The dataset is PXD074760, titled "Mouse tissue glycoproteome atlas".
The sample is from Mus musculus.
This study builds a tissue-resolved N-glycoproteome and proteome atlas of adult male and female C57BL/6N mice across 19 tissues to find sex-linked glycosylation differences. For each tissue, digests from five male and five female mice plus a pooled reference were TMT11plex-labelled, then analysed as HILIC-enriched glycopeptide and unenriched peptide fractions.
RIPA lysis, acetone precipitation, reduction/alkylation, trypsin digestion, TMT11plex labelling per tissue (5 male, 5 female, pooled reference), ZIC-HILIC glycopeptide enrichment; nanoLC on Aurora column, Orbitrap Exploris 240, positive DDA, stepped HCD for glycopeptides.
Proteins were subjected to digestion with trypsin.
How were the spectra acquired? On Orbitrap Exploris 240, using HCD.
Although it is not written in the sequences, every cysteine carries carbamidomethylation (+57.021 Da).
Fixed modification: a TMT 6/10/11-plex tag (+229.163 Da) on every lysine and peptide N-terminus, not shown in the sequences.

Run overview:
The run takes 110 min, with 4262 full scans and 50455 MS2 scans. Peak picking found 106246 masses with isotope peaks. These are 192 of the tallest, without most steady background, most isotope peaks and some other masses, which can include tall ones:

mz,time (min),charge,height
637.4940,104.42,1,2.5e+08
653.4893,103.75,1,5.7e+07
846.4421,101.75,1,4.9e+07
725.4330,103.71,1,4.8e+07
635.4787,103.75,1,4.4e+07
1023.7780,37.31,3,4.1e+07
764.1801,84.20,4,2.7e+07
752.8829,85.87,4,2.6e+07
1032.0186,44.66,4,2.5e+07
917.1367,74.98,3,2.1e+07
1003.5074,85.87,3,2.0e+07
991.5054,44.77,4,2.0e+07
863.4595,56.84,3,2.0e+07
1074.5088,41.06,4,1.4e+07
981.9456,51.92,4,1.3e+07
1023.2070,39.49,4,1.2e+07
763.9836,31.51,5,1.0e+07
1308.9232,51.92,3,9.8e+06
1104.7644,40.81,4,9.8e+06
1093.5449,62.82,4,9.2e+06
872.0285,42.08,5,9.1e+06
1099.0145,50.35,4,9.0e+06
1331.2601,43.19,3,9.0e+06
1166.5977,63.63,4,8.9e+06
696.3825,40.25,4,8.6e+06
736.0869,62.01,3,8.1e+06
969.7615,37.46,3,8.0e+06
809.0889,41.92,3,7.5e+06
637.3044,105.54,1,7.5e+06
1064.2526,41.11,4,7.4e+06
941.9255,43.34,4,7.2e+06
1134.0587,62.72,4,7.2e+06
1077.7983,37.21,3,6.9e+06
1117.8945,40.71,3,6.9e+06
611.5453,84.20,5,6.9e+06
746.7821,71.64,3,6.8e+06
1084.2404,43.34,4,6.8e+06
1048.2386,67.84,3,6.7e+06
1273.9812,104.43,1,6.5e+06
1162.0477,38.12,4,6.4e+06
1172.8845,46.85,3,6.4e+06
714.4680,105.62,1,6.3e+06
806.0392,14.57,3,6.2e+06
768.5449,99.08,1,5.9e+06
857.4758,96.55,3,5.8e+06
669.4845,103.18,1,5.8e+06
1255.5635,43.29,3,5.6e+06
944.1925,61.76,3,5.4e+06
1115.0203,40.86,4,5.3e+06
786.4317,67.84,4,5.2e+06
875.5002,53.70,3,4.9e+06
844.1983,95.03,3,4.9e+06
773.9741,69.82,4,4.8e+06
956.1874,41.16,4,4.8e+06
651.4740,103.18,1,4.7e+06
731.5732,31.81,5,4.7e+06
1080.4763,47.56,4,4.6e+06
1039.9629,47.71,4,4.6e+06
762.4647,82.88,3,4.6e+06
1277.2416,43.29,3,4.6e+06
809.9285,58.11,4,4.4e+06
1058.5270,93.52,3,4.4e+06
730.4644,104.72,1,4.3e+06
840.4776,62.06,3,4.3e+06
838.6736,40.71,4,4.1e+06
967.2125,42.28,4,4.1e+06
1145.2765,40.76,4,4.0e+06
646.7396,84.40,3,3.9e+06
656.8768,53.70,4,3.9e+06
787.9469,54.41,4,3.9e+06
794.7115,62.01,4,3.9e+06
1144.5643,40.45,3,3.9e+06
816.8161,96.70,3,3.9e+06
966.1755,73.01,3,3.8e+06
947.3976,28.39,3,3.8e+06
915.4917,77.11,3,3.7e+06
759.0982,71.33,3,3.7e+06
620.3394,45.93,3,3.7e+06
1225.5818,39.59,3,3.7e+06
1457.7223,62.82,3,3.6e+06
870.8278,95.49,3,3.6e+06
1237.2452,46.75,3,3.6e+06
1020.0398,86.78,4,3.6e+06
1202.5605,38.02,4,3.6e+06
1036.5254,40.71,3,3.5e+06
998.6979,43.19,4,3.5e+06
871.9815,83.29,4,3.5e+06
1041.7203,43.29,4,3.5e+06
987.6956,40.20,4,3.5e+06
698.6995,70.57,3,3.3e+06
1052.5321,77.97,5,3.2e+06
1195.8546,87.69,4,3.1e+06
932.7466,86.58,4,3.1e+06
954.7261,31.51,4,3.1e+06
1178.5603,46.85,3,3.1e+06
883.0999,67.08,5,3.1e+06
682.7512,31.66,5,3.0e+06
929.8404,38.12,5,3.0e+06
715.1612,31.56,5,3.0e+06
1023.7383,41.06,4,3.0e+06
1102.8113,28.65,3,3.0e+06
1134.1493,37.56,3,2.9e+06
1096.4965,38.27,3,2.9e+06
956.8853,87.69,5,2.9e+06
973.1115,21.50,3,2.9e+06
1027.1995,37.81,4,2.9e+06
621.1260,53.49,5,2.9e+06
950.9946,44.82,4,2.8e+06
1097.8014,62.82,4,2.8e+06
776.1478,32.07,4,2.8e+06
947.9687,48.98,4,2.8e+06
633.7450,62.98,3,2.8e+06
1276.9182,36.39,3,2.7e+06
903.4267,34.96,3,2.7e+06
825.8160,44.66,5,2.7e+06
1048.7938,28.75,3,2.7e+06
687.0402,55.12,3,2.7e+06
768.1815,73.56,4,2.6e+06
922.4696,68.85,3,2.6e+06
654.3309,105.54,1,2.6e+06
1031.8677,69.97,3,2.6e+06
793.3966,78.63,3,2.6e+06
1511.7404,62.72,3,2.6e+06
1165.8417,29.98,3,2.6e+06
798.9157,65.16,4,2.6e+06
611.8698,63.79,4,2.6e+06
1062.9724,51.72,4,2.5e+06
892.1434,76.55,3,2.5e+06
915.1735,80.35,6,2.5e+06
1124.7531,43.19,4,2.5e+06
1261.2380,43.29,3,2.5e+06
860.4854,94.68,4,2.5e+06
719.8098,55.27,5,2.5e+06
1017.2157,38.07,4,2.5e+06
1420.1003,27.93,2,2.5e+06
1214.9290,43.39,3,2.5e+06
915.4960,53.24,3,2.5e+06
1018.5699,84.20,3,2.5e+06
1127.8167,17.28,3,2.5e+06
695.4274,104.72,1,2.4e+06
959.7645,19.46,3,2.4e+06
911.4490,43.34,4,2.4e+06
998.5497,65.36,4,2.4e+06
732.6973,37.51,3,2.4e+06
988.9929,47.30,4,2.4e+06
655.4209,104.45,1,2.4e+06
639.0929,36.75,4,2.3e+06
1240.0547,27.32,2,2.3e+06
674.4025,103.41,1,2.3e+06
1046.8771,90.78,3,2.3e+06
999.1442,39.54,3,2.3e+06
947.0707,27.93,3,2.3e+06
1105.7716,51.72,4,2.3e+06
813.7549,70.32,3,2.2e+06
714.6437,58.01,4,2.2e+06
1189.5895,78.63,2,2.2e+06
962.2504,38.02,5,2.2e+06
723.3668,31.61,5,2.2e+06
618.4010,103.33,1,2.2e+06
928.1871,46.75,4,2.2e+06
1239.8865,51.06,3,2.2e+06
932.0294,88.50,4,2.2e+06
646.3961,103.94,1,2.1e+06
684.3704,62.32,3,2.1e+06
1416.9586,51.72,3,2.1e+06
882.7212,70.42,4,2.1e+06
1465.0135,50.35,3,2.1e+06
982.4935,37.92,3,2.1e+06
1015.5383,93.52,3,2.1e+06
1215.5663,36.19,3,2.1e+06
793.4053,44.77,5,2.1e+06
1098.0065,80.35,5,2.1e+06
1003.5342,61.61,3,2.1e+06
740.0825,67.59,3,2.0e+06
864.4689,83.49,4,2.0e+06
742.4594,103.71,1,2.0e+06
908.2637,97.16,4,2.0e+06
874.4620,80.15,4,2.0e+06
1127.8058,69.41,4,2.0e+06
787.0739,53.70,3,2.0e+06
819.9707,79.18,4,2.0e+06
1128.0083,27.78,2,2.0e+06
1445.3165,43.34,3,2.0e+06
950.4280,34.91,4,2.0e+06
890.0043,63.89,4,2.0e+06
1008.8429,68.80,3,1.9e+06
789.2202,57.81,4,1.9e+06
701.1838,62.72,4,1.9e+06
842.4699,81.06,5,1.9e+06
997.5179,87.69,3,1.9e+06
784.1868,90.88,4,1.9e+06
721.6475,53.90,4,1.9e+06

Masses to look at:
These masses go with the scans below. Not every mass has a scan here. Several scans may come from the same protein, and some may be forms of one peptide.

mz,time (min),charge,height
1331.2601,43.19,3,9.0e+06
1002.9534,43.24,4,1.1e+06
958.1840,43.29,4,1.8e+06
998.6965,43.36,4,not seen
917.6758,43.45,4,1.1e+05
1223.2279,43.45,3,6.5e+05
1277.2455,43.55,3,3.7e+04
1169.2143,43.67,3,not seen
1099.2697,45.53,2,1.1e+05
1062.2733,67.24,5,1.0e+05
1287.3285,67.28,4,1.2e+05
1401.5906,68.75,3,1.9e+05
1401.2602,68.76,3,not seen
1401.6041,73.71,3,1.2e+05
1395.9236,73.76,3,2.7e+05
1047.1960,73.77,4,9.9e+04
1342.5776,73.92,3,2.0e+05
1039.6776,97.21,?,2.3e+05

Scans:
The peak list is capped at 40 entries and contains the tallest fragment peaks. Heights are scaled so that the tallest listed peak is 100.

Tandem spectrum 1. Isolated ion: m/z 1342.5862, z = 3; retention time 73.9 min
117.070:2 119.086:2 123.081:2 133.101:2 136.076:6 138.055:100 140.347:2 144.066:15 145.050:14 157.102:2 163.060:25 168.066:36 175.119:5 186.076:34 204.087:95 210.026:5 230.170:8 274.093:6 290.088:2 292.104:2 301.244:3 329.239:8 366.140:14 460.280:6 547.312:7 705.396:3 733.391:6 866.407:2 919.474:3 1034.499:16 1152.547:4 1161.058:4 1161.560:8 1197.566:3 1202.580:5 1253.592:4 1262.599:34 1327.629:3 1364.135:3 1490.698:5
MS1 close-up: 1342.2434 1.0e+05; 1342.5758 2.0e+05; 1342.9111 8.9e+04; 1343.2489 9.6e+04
Top candidate: VMSWWDYGYQITAMANR, glycosylated (about 1705 Da of glycan, composition uncertain) [0.90]
Protein: Dolichyl-diphosphooligosaccharide--protein glycosyltransferase subunit STT3A (Stt3a, P46978)
Peaks accounted for: 175.119 is y1 | 329.239 is b1 | 460.280 is b2 | 547.312 is b3 | 733.391 is b4 | 919.474 is b5 | 1034.499 is b6 | 1197.566 is b7 | 301.244 is a1 | 705.396 is a4 | 138.055 is oxonium HexNAc fragment | 144.066 is oxonium HexNAc fragment | 168.066 is oxonium HexNAc-2H2O | 186.076 is oxonium HexNAc-H2O | 204.087 is oxonium HexNAc | 366.140 is oxonium HexHexNAc | 1161.058 is Y0++ | 1262.599 is Y1++ | 1364.135 is Y2++ | 136.076 is immonium Y | 230.170 is intact tag | 1161.560 is Y0++ iso1

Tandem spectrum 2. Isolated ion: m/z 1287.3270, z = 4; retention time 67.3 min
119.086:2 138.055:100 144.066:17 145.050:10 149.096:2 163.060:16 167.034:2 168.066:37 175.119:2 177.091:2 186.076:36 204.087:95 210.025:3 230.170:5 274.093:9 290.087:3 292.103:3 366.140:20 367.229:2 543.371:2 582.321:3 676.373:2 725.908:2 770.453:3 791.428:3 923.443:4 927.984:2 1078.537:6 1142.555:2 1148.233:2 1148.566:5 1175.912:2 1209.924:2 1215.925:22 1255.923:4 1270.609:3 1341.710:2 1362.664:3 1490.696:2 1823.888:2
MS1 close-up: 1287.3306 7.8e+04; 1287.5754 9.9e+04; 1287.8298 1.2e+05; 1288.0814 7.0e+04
Top candidate: HNTPEDAKVMSWWDYGYQITAMANR, glycosylated (about 1703 Da of glycan, composition uncertain), taking the precursor as the M+1 isotope peak [0.90]
Protein: Dolichyl-diphosphooligosaccharide--protein glycosyltransferase subunit STT3A (Stt3a, P46978)
Peaks accounted for: 175.119 is y1 | 367.229 is b1 | 582.321 is b3 | 923.443 is b6 | 676.373 is b8++ | 725.908 is b9++ | 791.428 is b10++ | 927.984 is b12++ | 1078.537 is b14++ | 138.055 is oxonium HexNAc fragment | 144.066 is oxonium HexNAc fragment | 168.066 is oxonium HexNAc-2H2O | 186.076 is oxonium HexNAc-H2O | 204.087 is oxonium HexNAc | 366.140 is oxonium HexHexNAc | 1148.233 is Y0+++ | 1215.925 is Y1+++ | 230.170 is intact tag | 1148.566 is Y0+++ iso1

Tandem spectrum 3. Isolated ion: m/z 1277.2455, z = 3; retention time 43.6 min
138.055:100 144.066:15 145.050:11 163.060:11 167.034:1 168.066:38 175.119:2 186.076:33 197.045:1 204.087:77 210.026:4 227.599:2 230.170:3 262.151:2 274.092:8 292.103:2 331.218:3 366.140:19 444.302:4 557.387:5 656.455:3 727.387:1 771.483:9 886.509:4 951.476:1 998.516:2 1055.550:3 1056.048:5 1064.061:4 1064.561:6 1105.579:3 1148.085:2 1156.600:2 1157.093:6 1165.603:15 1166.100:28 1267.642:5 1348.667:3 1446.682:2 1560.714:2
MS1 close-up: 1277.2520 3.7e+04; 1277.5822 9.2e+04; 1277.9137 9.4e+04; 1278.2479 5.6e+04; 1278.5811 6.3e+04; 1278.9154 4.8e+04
Top candidate: TILVDNNTWNNTHISR with an N-glycan of about 1703 Da, composition not settled [0.90]
Protein: Dolichyl-diphosphooligosaccharide--protein glycosyltransferase subunit STT3A (Stt3a, P46978)
Peaks accounted for: 175.119 is y1 | 262.151 is y2 | 727.387 is y6 | 331.218 is b1 | 444.302 is b2 | 557.387 is b3 | 656.455 is b4 | 771.483 is b5 | 138.055 is oxonium HexNAc fragment | 144.066 is oxonium HexNAc fragment | 168.066 is oxonium HexNAc-2H2O | 186.076 is oxonium HexNAc-H2O | 204.087 is oxonium HexNAc | 366.140 is oxonium HexHexNAc | 1064.061 is Y0++ | 1165.603 is Y1++ | 230.170 is intact tag | 1064.561 is Y0++ iso1 | 1166.100 is Y1++ iso1

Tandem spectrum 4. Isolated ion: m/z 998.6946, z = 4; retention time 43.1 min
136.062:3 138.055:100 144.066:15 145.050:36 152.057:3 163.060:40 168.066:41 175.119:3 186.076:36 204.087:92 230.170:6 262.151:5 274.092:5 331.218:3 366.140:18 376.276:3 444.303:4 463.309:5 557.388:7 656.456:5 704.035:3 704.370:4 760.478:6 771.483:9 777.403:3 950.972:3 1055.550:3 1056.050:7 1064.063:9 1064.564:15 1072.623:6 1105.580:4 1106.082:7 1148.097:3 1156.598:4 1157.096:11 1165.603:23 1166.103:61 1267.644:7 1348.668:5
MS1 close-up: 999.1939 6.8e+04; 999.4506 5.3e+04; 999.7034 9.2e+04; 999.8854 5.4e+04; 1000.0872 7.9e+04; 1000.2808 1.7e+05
Top candidate: TILVDNNTWNNTHISR plus an N-glycan of composition HexNAc2Hex9 (+1864.634 Da), site not determined [0.90]
Protein: Dolichyl-diphosphooligosaccharide--protein glycosyltransferase subunit STT3A (Stt3a, P46978)
Peaks accounted for: 175.119 is y1 | 262.151 is y2 | 331.218 is b1 | 444.303 is b2 | 557.388 is b3 | 656.456 is b4 | 771.483 is b5 | 138.055 is oxonium HexNAc fragment | 144.066 is oxonium HexNAc fragment | 168.066 is oxonium HexNAc-2H2O | 186.076 is oxonium HexNAc-H2O | 204.087 is oxonium HexNAc | 366.140 is oxonium HexHexNAc | 777.403 is Y1+++ | 1064.063 is Y0++ | 1165.603 is Y1++ | 230.170 is intact tag | 1064.564 is Y0++ iso1 | 1166.103 is Y1++ iso1

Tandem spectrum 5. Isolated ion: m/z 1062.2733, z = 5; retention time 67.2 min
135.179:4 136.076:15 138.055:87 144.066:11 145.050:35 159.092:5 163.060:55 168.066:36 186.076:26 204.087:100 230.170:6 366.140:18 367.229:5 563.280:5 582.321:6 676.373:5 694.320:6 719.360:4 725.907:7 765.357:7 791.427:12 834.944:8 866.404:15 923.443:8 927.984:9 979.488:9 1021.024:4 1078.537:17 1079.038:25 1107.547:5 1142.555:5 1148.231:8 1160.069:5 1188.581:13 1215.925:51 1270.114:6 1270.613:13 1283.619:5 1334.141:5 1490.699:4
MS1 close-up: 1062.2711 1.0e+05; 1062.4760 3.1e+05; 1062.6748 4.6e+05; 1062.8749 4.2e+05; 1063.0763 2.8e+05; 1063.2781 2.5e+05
Top candidate: HNTPEDAKVMSWWDYGYQITAMAN[Glycan:HexNAc2Hex9]R [0.90]
Protein: Dolichyl-diphosphooligosaccharide--protein glycosyltransferase subunit STT3A (Stt3a, P46978)
Peaks accounted for: 367.229 is b1 | 582.321 is b3 | 923.443 is b6 | 676.373 is b8++ | 725.907 is b9++ | 791.427 is b10++ | 834.944 is b11++ | 927.984 is b12++ | 1021.024 is b13++ | 1078.537 is b14++ | 719.360 is b14+++ | 1160.069 is b15++ | 1188.581 is b16++ | 1270.114 is b17++ | 1334.141 is b18++ | 138.055 is oxonium HexNAc fragment | 144.066 is oxonium HexNAc fragment | 168.066 is oxonium HexNAc-2H2O | 186.076 is oxonium HexNAc-H2O | 204.087 is oxonium HexNAc | 366.140 is oxonium HexHexNAc | 1148.231 is Y0+++ | 1215.925 is Y1+++ | 1283.619 is Y2+++ | 136.076 is immonium Y | 159.092 is immonium W | 230.170 is intact tag | 1079.038 is b14++ iso1 | 1270.613 is b17++ iso1

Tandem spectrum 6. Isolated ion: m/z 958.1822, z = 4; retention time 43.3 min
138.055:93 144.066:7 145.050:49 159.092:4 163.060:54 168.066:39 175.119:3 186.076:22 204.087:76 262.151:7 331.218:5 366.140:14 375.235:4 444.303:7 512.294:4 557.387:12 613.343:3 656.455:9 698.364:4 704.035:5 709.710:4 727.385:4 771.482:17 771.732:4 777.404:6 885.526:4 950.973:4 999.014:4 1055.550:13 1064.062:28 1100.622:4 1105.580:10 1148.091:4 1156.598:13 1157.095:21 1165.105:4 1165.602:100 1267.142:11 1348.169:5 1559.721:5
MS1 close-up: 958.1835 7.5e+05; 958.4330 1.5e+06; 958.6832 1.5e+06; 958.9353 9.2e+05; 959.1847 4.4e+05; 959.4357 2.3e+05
Top candidate: TILVDNNTWNNTHISR plus an N-glycan of composition HexNAc2Hex8 (+1702.581 Da), site not determined [0.90]
Protein: Dolichyl-diphosphooligosaccharide--protein glycosyltransferase subunit STT3A (Stt3a, P46978)
Peaks accounted for: 175.119 is y1 | 262.151 is y2 | 375.235 is y3 | 512.294 is y4 | 613.343 is y5 | 727.385 is y6 | 331.218 is b1 | 444.303 is b2 | 557.387 is b3 | 656.455 is b4 | 771.482 is b5 | 885.526 is b6 | 1100.622 is b8 | 138.055 is oxonium HexNAc fragment | 144.066 is oxonium HexNAc fragment | 168.066 is oxonium HexNAc-2H2O | 186.076 is oxonium HexNAc-H2O | 204.087 is oxonium HexNAc | 366.140 is oxonium HexHexNAc | 709.710 is Y0+++ | 777.404 is Y1+++ | 1064.062 is Y0++ | 1165.602 is Y1++ | 1267.142 is Y2++ | 1348.169 is Y3++ | 159.092 is immonium W

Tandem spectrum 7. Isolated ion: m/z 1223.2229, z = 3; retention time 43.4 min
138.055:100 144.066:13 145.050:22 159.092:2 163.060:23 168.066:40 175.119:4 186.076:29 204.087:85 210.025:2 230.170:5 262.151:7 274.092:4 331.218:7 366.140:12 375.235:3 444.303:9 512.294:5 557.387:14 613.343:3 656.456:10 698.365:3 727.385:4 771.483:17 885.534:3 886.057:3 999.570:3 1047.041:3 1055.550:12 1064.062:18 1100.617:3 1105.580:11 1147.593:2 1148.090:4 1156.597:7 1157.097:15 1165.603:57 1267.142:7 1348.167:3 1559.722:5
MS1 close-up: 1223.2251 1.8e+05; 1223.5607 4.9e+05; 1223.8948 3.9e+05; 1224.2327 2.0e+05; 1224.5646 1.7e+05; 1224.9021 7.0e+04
Top candidate: TILVDNNTWNNTHISR, glycosylated (about 1541 Da of glycan, composition uncertain) [0.90]
Protein: Dolichyl-diphosphooligosaccharide--protein glycosyltransferase subunit STT3A (Stt3a, P46978)
Peaks accounted for: 175.119 is y1 | 262.151 is y2 | 375.235 is y3 | 512.294 is y4 | 613.343 is y5 | 727.385 is y6 | 331.218 is b1 | 444.303 is b2 | 557.387 is b3 | 656.456 is b4 | 771.483 is b5 | 885.534 is b6 | 999.570 is b7 | 1100.617 is b8 | 138.055 is oxonium HexNAc fragment | 144.066 is oxonium HexNAc fragment | 168.066 is oxonium HexNAc-2H2O | 186.076 is oxonium HexNAc-H2O | 204.087 is oxonium HexNAc | 366.140 is oxonium HexHexNAc | 1064.062 is Y0++ | 1165.603 is Y1++ | 1267.142 is Y2++ | 1348.167 is Y3++ | 159.092 is immonium W | 230.170 is intact tag

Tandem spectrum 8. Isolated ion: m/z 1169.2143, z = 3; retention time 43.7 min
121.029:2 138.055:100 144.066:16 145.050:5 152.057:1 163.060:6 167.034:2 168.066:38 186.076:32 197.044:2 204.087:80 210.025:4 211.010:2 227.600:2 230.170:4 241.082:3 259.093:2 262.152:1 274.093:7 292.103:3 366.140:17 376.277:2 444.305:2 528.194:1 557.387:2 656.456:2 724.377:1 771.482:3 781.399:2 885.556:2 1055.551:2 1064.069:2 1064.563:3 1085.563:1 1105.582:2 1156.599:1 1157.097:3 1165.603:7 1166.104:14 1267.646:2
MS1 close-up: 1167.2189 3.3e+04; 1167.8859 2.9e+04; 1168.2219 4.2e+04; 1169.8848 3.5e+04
Top candidate: TILVDNNTWNNTHISR plus an N-glycan near 1379 Da; its composition is open [0.90]
Protein: Dolichyl-diphosphooligosaccharide--protein glycosyltransferase subunit STT3A (Stt3a, P46978)
Peaks accounted for: 262.152 is y2 | 444.305 is b2 | 557.387 is b3 | 656.456 is b4 | 771.482 is b5 | 138.055 is oxonium HexNAc fragment | 144.066 is oxonium HexNAc fragment | 168.066 is oxonium HexNAc-2H2O | 186.076 is oxonium HexNAc-H2O | 204.087 is oxonium HexNAc | 366.140 is oxonium HexHexNAc | 528.194 is oxonium Hex2HexNAc | 1064.069 is Y0++ | 1165.603 is Y1++ | 230.170 is intact tag | 1064.563 is Y0++ iso1 | 1166.104 is Y1++ iso1

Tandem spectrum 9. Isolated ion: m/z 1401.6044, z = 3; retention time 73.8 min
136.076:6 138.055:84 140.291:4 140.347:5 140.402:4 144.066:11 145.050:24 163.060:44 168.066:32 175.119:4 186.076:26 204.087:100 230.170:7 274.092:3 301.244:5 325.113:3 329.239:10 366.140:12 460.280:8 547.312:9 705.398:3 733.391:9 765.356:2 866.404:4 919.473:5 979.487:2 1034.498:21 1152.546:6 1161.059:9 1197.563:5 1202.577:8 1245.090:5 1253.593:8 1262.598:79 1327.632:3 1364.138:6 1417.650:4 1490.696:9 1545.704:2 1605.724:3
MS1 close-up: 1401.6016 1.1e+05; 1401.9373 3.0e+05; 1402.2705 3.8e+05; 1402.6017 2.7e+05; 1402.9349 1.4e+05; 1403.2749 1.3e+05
Top candidate: VMSWWDYGYQITAMANR plus an N-glycan near 1882 Da; its composition is open [0.90]
Protein: Dolichyl-diphosphooligosaccharide--protein glycosyltransferase subunit STT3A (Stt3a, P46978)
Peaks accounted for: 175.119 is y1 | 329.239 is b1 | 460.280 is b2 | 547.312 is b3 | 733.391 is b4 | 919.473 is b5 | 1034.498 is b6 | 1197.563 is b7 | 1417.650 is b9 | 1545.704 is b10 | 301.244 is a1 | 705.398 is a4 | 138.055 is oxonium HexNAc fragment | 144.066 is oxonium HexNAc fragment | 168.066 is oxonium HexNAc-2H2O | 186.076 is oxonium HexNAc-H2O | 204.087 is oxonium HexNAc | 274.092 is oxonium NeuAc-H2O | 366.140 is oxonium HexHexNAc | 1161.059 is Y0++ | 1262.598 is Y1++ | 1364.138 is Y2++ | 136.076 is immonium Y | 230.170 is intact tag

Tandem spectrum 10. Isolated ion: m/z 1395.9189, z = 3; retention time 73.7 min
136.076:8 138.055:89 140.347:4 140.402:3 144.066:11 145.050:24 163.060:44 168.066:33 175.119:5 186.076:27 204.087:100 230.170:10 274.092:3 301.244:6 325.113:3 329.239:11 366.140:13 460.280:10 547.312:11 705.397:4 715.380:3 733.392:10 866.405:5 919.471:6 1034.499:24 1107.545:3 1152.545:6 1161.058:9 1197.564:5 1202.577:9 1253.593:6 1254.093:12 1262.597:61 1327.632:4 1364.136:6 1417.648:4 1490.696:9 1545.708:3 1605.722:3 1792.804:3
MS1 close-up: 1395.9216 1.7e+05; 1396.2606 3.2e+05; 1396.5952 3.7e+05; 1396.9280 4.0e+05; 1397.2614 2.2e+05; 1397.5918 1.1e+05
Top candidate: VMSWWDYGYQITAMANR, glycosylated (about 1865 Da of glycan, composition uncertain) [0.90]
Protein: Dolichyl-diphosphooligosaccharide--protein glycosyltransferase subunit STT3A (Stt3a, P46978)
Peaks accounted for: 175.119 is y1 | 329.239 is b1 | 460.280 is b2 | 547.312 is b3 | 733.392 is b4 | 919.471 is b5 | 1034.499 is b6 | 1197.564 is b7 | 1417.648 is b9 | 1545.708 is b10 | 715.380 is b4-H2O | 301.244 is a1 | 705.397 is a4 | 138.055 is oxonium HexNAc fragment | 144.066 is oxonium HexNAc fragment | 168.066 is oxonium HexNAc-2H2O | 186.076 is oxonium HexNAc-H2O | 204.087 is oxonium HexNAc | 366.140 is oxonium HexHexNAc | 1161.058 is Y0++ | 1262.597 is Y1++ | 1364.136 is Y2++ | 136.076 is immonium Y | 230.170 is intact tag

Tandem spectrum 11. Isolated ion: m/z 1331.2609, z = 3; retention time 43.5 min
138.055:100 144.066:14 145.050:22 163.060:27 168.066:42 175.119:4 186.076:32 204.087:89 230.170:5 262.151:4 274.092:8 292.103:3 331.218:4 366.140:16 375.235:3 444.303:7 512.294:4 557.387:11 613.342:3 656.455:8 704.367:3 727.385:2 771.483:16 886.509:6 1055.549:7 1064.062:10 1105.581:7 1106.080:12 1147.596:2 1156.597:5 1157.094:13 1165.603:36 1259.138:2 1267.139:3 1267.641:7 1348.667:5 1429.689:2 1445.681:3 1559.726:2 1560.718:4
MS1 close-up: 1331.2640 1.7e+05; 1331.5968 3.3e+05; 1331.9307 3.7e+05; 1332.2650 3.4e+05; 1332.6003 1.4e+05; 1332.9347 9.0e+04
Top candidate: TILVDNNTWNNTHISR with an N-glycan of about 1865 Da, composition not settled [0.90]
Protein: Dolichyl-diphosphooligosaccharide--protein glycosyltransferase subunit STT3A (Stt3a, P46978)
Peaks accounted for: 175.119 is y1 | 262.151 is y2 | 375.235 is y3 | 512.294 is y4 | 613.342 is y5 | 727.385 is y6 | 331.218 is b1 | 444.303 is b2 | 557.387 is b3 | 656.455 is b4 | 771.483 is b5 | 138.055 is oxonium HexNAc fragment | 144.066 is oxonium HexNAc fragment | 168.066 is oxonium HexNAc-2H2O | 186.076 is oxonium HexNAc-H2O | 204.087 is oxonium HexNAc | 366.140 is oxonium HexHexNAc | 1064.062 is Y0++ | 1165.603 is Y1++ | 1267.139 is Y2++ | 230.170 is intact tag | 1267.641 is Y2++ iso1

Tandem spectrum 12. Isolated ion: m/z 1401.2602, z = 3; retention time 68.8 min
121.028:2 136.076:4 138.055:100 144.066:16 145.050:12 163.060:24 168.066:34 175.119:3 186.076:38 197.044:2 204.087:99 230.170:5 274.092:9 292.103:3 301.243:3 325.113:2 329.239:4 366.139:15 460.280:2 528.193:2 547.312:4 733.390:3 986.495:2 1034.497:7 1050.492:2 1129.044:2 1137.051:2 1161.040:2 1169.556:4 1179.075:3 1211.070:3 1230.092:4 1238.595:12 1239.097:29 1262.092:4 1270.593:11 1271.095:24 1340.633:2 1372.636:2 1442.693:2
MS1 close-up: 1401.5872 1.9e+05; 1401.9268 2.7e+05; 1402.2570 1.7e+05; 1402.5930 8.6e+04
Top candidate: no reliable match

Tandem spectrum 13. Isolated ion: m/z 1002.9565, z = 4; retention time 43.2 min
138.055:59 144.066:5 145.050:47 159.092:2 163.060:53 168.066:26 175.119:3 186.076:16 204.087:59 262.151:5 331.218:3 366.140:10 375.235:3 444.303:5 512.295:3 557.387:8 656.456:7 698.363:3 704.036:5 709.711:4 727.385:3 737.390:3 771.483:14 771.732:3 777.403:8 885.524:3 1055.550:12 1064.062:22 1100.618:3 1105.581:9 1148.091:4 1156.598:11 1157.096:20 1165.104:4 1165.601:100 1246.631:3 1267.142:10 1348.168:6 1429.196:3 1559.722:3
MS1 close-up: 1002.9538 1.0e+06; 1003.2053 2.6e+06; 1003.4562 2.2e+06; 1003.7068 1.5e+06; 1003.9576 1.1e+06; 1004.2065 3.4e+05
Top candidate: TILVDNNTWNNTHISR carrying about 1882 Da of N-glycan of unsettled composition [0.90]
Protein: Dolichyl-diphosphooligosaccharide--protein glycosyltransferase subunit STT3A (Stt3a, P46978)
Peaks accounted for: 175.119 is y1 | 262.151 is y2 | 375.235 is y3 | 512.295 is y4 | 727.385 is y6 | 331.218 is b1 | 444.303 is b2 | 557.387 is b3 | 656.456 is b4 | 771.483 is b5 | 885.524 is b6 | 1100.618 is b8 | 138.055 is oxonium HexNAc fragment | 144.066 is oxonium HexNAc fragment | 168.066 is oxonium HexNAc-2H2O | 186.076 is oxonium HexNAc-H2O | 204.087 is oxonium HexNAc | 366.140 is oxonium HexHexNAc | 709.711 is Y0+++ | 777.403 is Y1+++ | 1064.062 is Y0++ | 1165.601 is Y1++ | 1267.142 is Y2++ | 1348.168 is Y3++ | 1429.196 is Y4++ | 159.092 is immonium W

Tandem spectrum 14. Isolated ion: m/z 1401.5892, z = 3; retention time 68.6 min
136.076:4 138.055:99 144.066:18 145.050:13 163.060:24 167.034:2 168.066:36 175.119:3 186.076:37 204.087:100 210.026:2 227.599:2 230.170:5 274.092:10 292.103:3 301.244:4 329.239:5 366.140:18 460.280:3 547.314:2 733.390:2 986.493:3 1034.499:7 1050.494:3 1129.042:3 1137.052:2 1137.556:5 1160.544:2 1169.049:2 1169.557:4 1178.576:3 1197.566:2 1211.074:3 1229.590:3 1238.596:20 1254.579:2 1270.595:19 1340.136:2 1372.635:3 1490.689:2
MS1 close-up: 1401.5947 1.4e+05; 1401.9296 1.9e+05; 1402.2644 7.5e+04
Top candidate: VMSWWDYGYQITAM[Oxidation]ANR with an N-glycan of about 1865 Da, composition not settled, taking the precursor as the M+1 isotope peak [0.90]
Protein: Dolichyl-diphosphooligosaccharide--protein glycosyltransferase subunit STT3A (Stt3a, P46978)
Peaks accounted for: 175.119 is y1 | 329.239 is b1 | 460.280 is b2 | 547.314 is b3 | 733.390 is b4 | 1034.499 is b6 | 1197.566 is b7 | 1254.579 is b8 | 301.244 is a1 | 138.055 is oxonium HexNAc fragment | 144.066 is oxonium HexNAc fragment | 168.066 is oxonium HexNAc-2H2O | 186.076 is oxonium HexNAc-H2O | 204.087 is oxonium HexNAc | 366.140 is oxonium HexHexNAc | 1169.049 is Y0++ | 1270.595 is Y1++ | 136.076 is immonium Y | 230.170 is intact tag | 1169.557 is Y0++ iso1

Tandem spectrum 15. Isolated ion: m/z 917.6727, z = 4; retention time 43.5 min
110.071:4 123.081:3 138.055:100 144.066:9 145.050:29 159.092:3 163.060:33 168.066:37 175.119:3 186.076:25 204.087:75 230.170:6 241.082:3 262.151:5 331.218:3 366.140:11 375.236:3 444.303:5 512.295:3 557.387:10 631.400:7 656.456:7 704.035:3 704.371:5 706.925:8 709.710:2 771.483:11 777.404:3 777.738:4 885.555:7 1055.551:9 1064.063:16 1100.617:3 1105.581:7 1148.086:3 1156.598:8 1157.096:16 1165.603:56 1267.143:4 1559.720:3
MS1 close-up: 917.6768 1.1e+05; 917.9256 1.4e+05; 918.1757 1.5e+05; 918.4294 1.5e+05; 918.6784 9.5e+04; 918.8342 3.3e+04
Top candidate: TILVDNNTWNNTHISR, glycosylated (about 1541 Da of glycan, composition uncertain) [0.90]
Protein: Dolichyl-diphosphooligosaccharide--protein glycosyltransferase subunit STT3A (Stt3a, P46978)
Peaks accounted for: 175.119 is y1 | 262.151 is y2 | 375.236 is y3 | 512.295 is y4 | 331.218 is b1 | 444.303 is b2 | 557.387 is b3 | 656.456 is b4 | 771.483 is b5 | 1100.617 is b8 | 138.055 is oxonium HexNAc fragment | 144.066 is oxonium HexNAc fragment | 168.066 is oxonium HexNAc-2H2O | 186.076 is oxonium HexNAc-H2O | 204.087 is oxonium HexNAc | 366.140 is oxonium HexHexNAc | 709.710 is Y0+++ | 777.404 is Y1+++ | 1064.063 is Y0++ | 1165.603 is Y1++ | 1267.143 is Y2++ | 110.071 is immonium H | 159.092 is immonium W | 230.170 is intact tag | 777.738 is Y1+++ iso1

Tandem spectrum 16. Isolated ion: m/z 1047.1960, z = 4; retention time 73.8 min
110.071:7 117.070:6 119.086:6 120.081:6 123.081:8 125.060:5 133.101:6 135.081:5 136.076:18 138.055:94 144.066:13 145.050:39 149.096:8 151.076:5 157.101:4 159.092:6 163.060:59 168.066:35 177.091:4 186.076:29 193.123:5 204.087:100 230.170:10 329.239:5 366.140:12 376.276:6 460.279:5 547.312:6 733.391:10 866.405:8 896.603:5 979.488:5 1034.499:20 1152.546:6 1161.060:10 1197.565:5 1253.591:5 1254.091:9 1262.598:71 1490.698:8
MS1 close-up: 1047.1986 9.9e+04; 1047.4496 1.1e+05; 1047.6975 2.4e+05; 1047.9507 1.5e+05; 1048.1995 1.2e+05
Top candidate: VMSWWDYGYQITAMAN[Glycan:HexNAc2Hex9]R [0.90]
Protein: Dolichyl-diphosphooligosaccharide--protein glycosyltransferase subunit STT3A (Stt3a, P46978)
Peaks accounted for: 329.239 is b1 | 460.279 is b2 | 547.312 is b3 | 733.391 is b4 | 1034.499 is b6 | 1197.565 is b7 | 138.055 is oxonium HexNAc fragment | 144.066 is oxonium HexNAc fragment | 168.066 is oxonium HexNAc-2H2O | 186.076 is oxonium HexNAc-H2O | 204.087 is oxonium HexNAc | 366.140 is oxonium HexHexNAc | 1161.060 is Y0++ | 1262.598 is Y1++ | 136.076 is immonium Y | 159.092 is immonium W | 230.170 is intact tag

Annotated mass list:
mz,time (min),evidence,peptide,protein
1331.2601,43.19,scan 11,TILVDNNTWNNTHISR carrying about 1865 Da of N-glycan of unsettled composition,Stt3a
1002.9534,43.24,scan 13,TILVDNNTWNNTHISR plus an N-glycan near 1882 Da; its composition is open,Stt3a
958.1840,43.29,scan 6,"TILVDNNTWNNTHISR plus an N-glycan of composition HexNAc2Hex8 (+1702.581 Da), site not determined",Stt3a
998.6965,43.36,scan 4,TILVDNNTWNNTHISR with an N-glycan of composition HexNAc2Hex9 (+1864.634 Da); the site is not settled,Stt3a
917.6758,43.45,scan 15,"TILVDNNTWNNTHISR with an N-glycan of about 1541 Da, composition not settled",Stt3a
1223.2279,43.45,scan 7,"TILVDNNTWNNTHISR with an N-glycan of about 1541 Da, composition not settled",Stt3a
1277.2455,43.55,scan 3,"TILVDNNTWNNTHISR with an N-glycan of about 1703 Da, composition not settled",Stt3a
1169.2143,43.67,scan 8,TILVDNNTWNNTHISR carrying about 1379 Da of N-glycan of unsettled composition,Stt3a
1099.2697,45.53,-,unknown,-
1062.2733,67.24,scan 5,HNTPEDAKVMSWWDYGYQITAMAN[Glycan:HexNAc2Hex9]R,Stt3a
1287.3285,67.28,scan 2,"HNTPEDAKVMSWWDYGYQITAMANR plus an N-glycan near 1703 Da; its composition is open, taking the precursor as the M+1 isotope peak",Stt3a
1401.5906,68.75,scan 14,"VMSWWDYGYQITAM[Oxidation]ANR carrying about 1865 Da of N-glycan of unsettled composition, taking the precursor as the M+1 isotope peak",Stt3a
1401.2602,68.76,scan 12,unknown,-
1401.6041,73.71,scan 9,VMSWWDYGYQITAMANR carrying about 1882 Da of N-glycan of unsettled composition,Stt3a
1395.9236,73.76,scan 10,VMSWWDYGYQITAMANR carrying about 1865 Da of N-glycan of unsettled composition,Stt3a
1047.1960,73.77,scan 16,VMSWWDYGYQITAMAN[Glycan:HexNAc2Hex9]R,Stt3a
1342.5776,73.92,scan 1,"VMSWWDYGYQITAMANR with an N-glycan of about 1705 Da, composition not settled",Stt3a
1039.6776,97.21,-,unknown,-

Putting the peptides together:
- Scans 1, 2, 3, 4, 5, 6, 7, 8, 9, 10, 11, 13, 14, 15 and 16: 3 peptides of Dolichyl-diphosphooligosaccharide--protein glycosyltransferase subunit STT3A (Stt3a, P46978). These scans cover residues 514-554 of its 705 residues.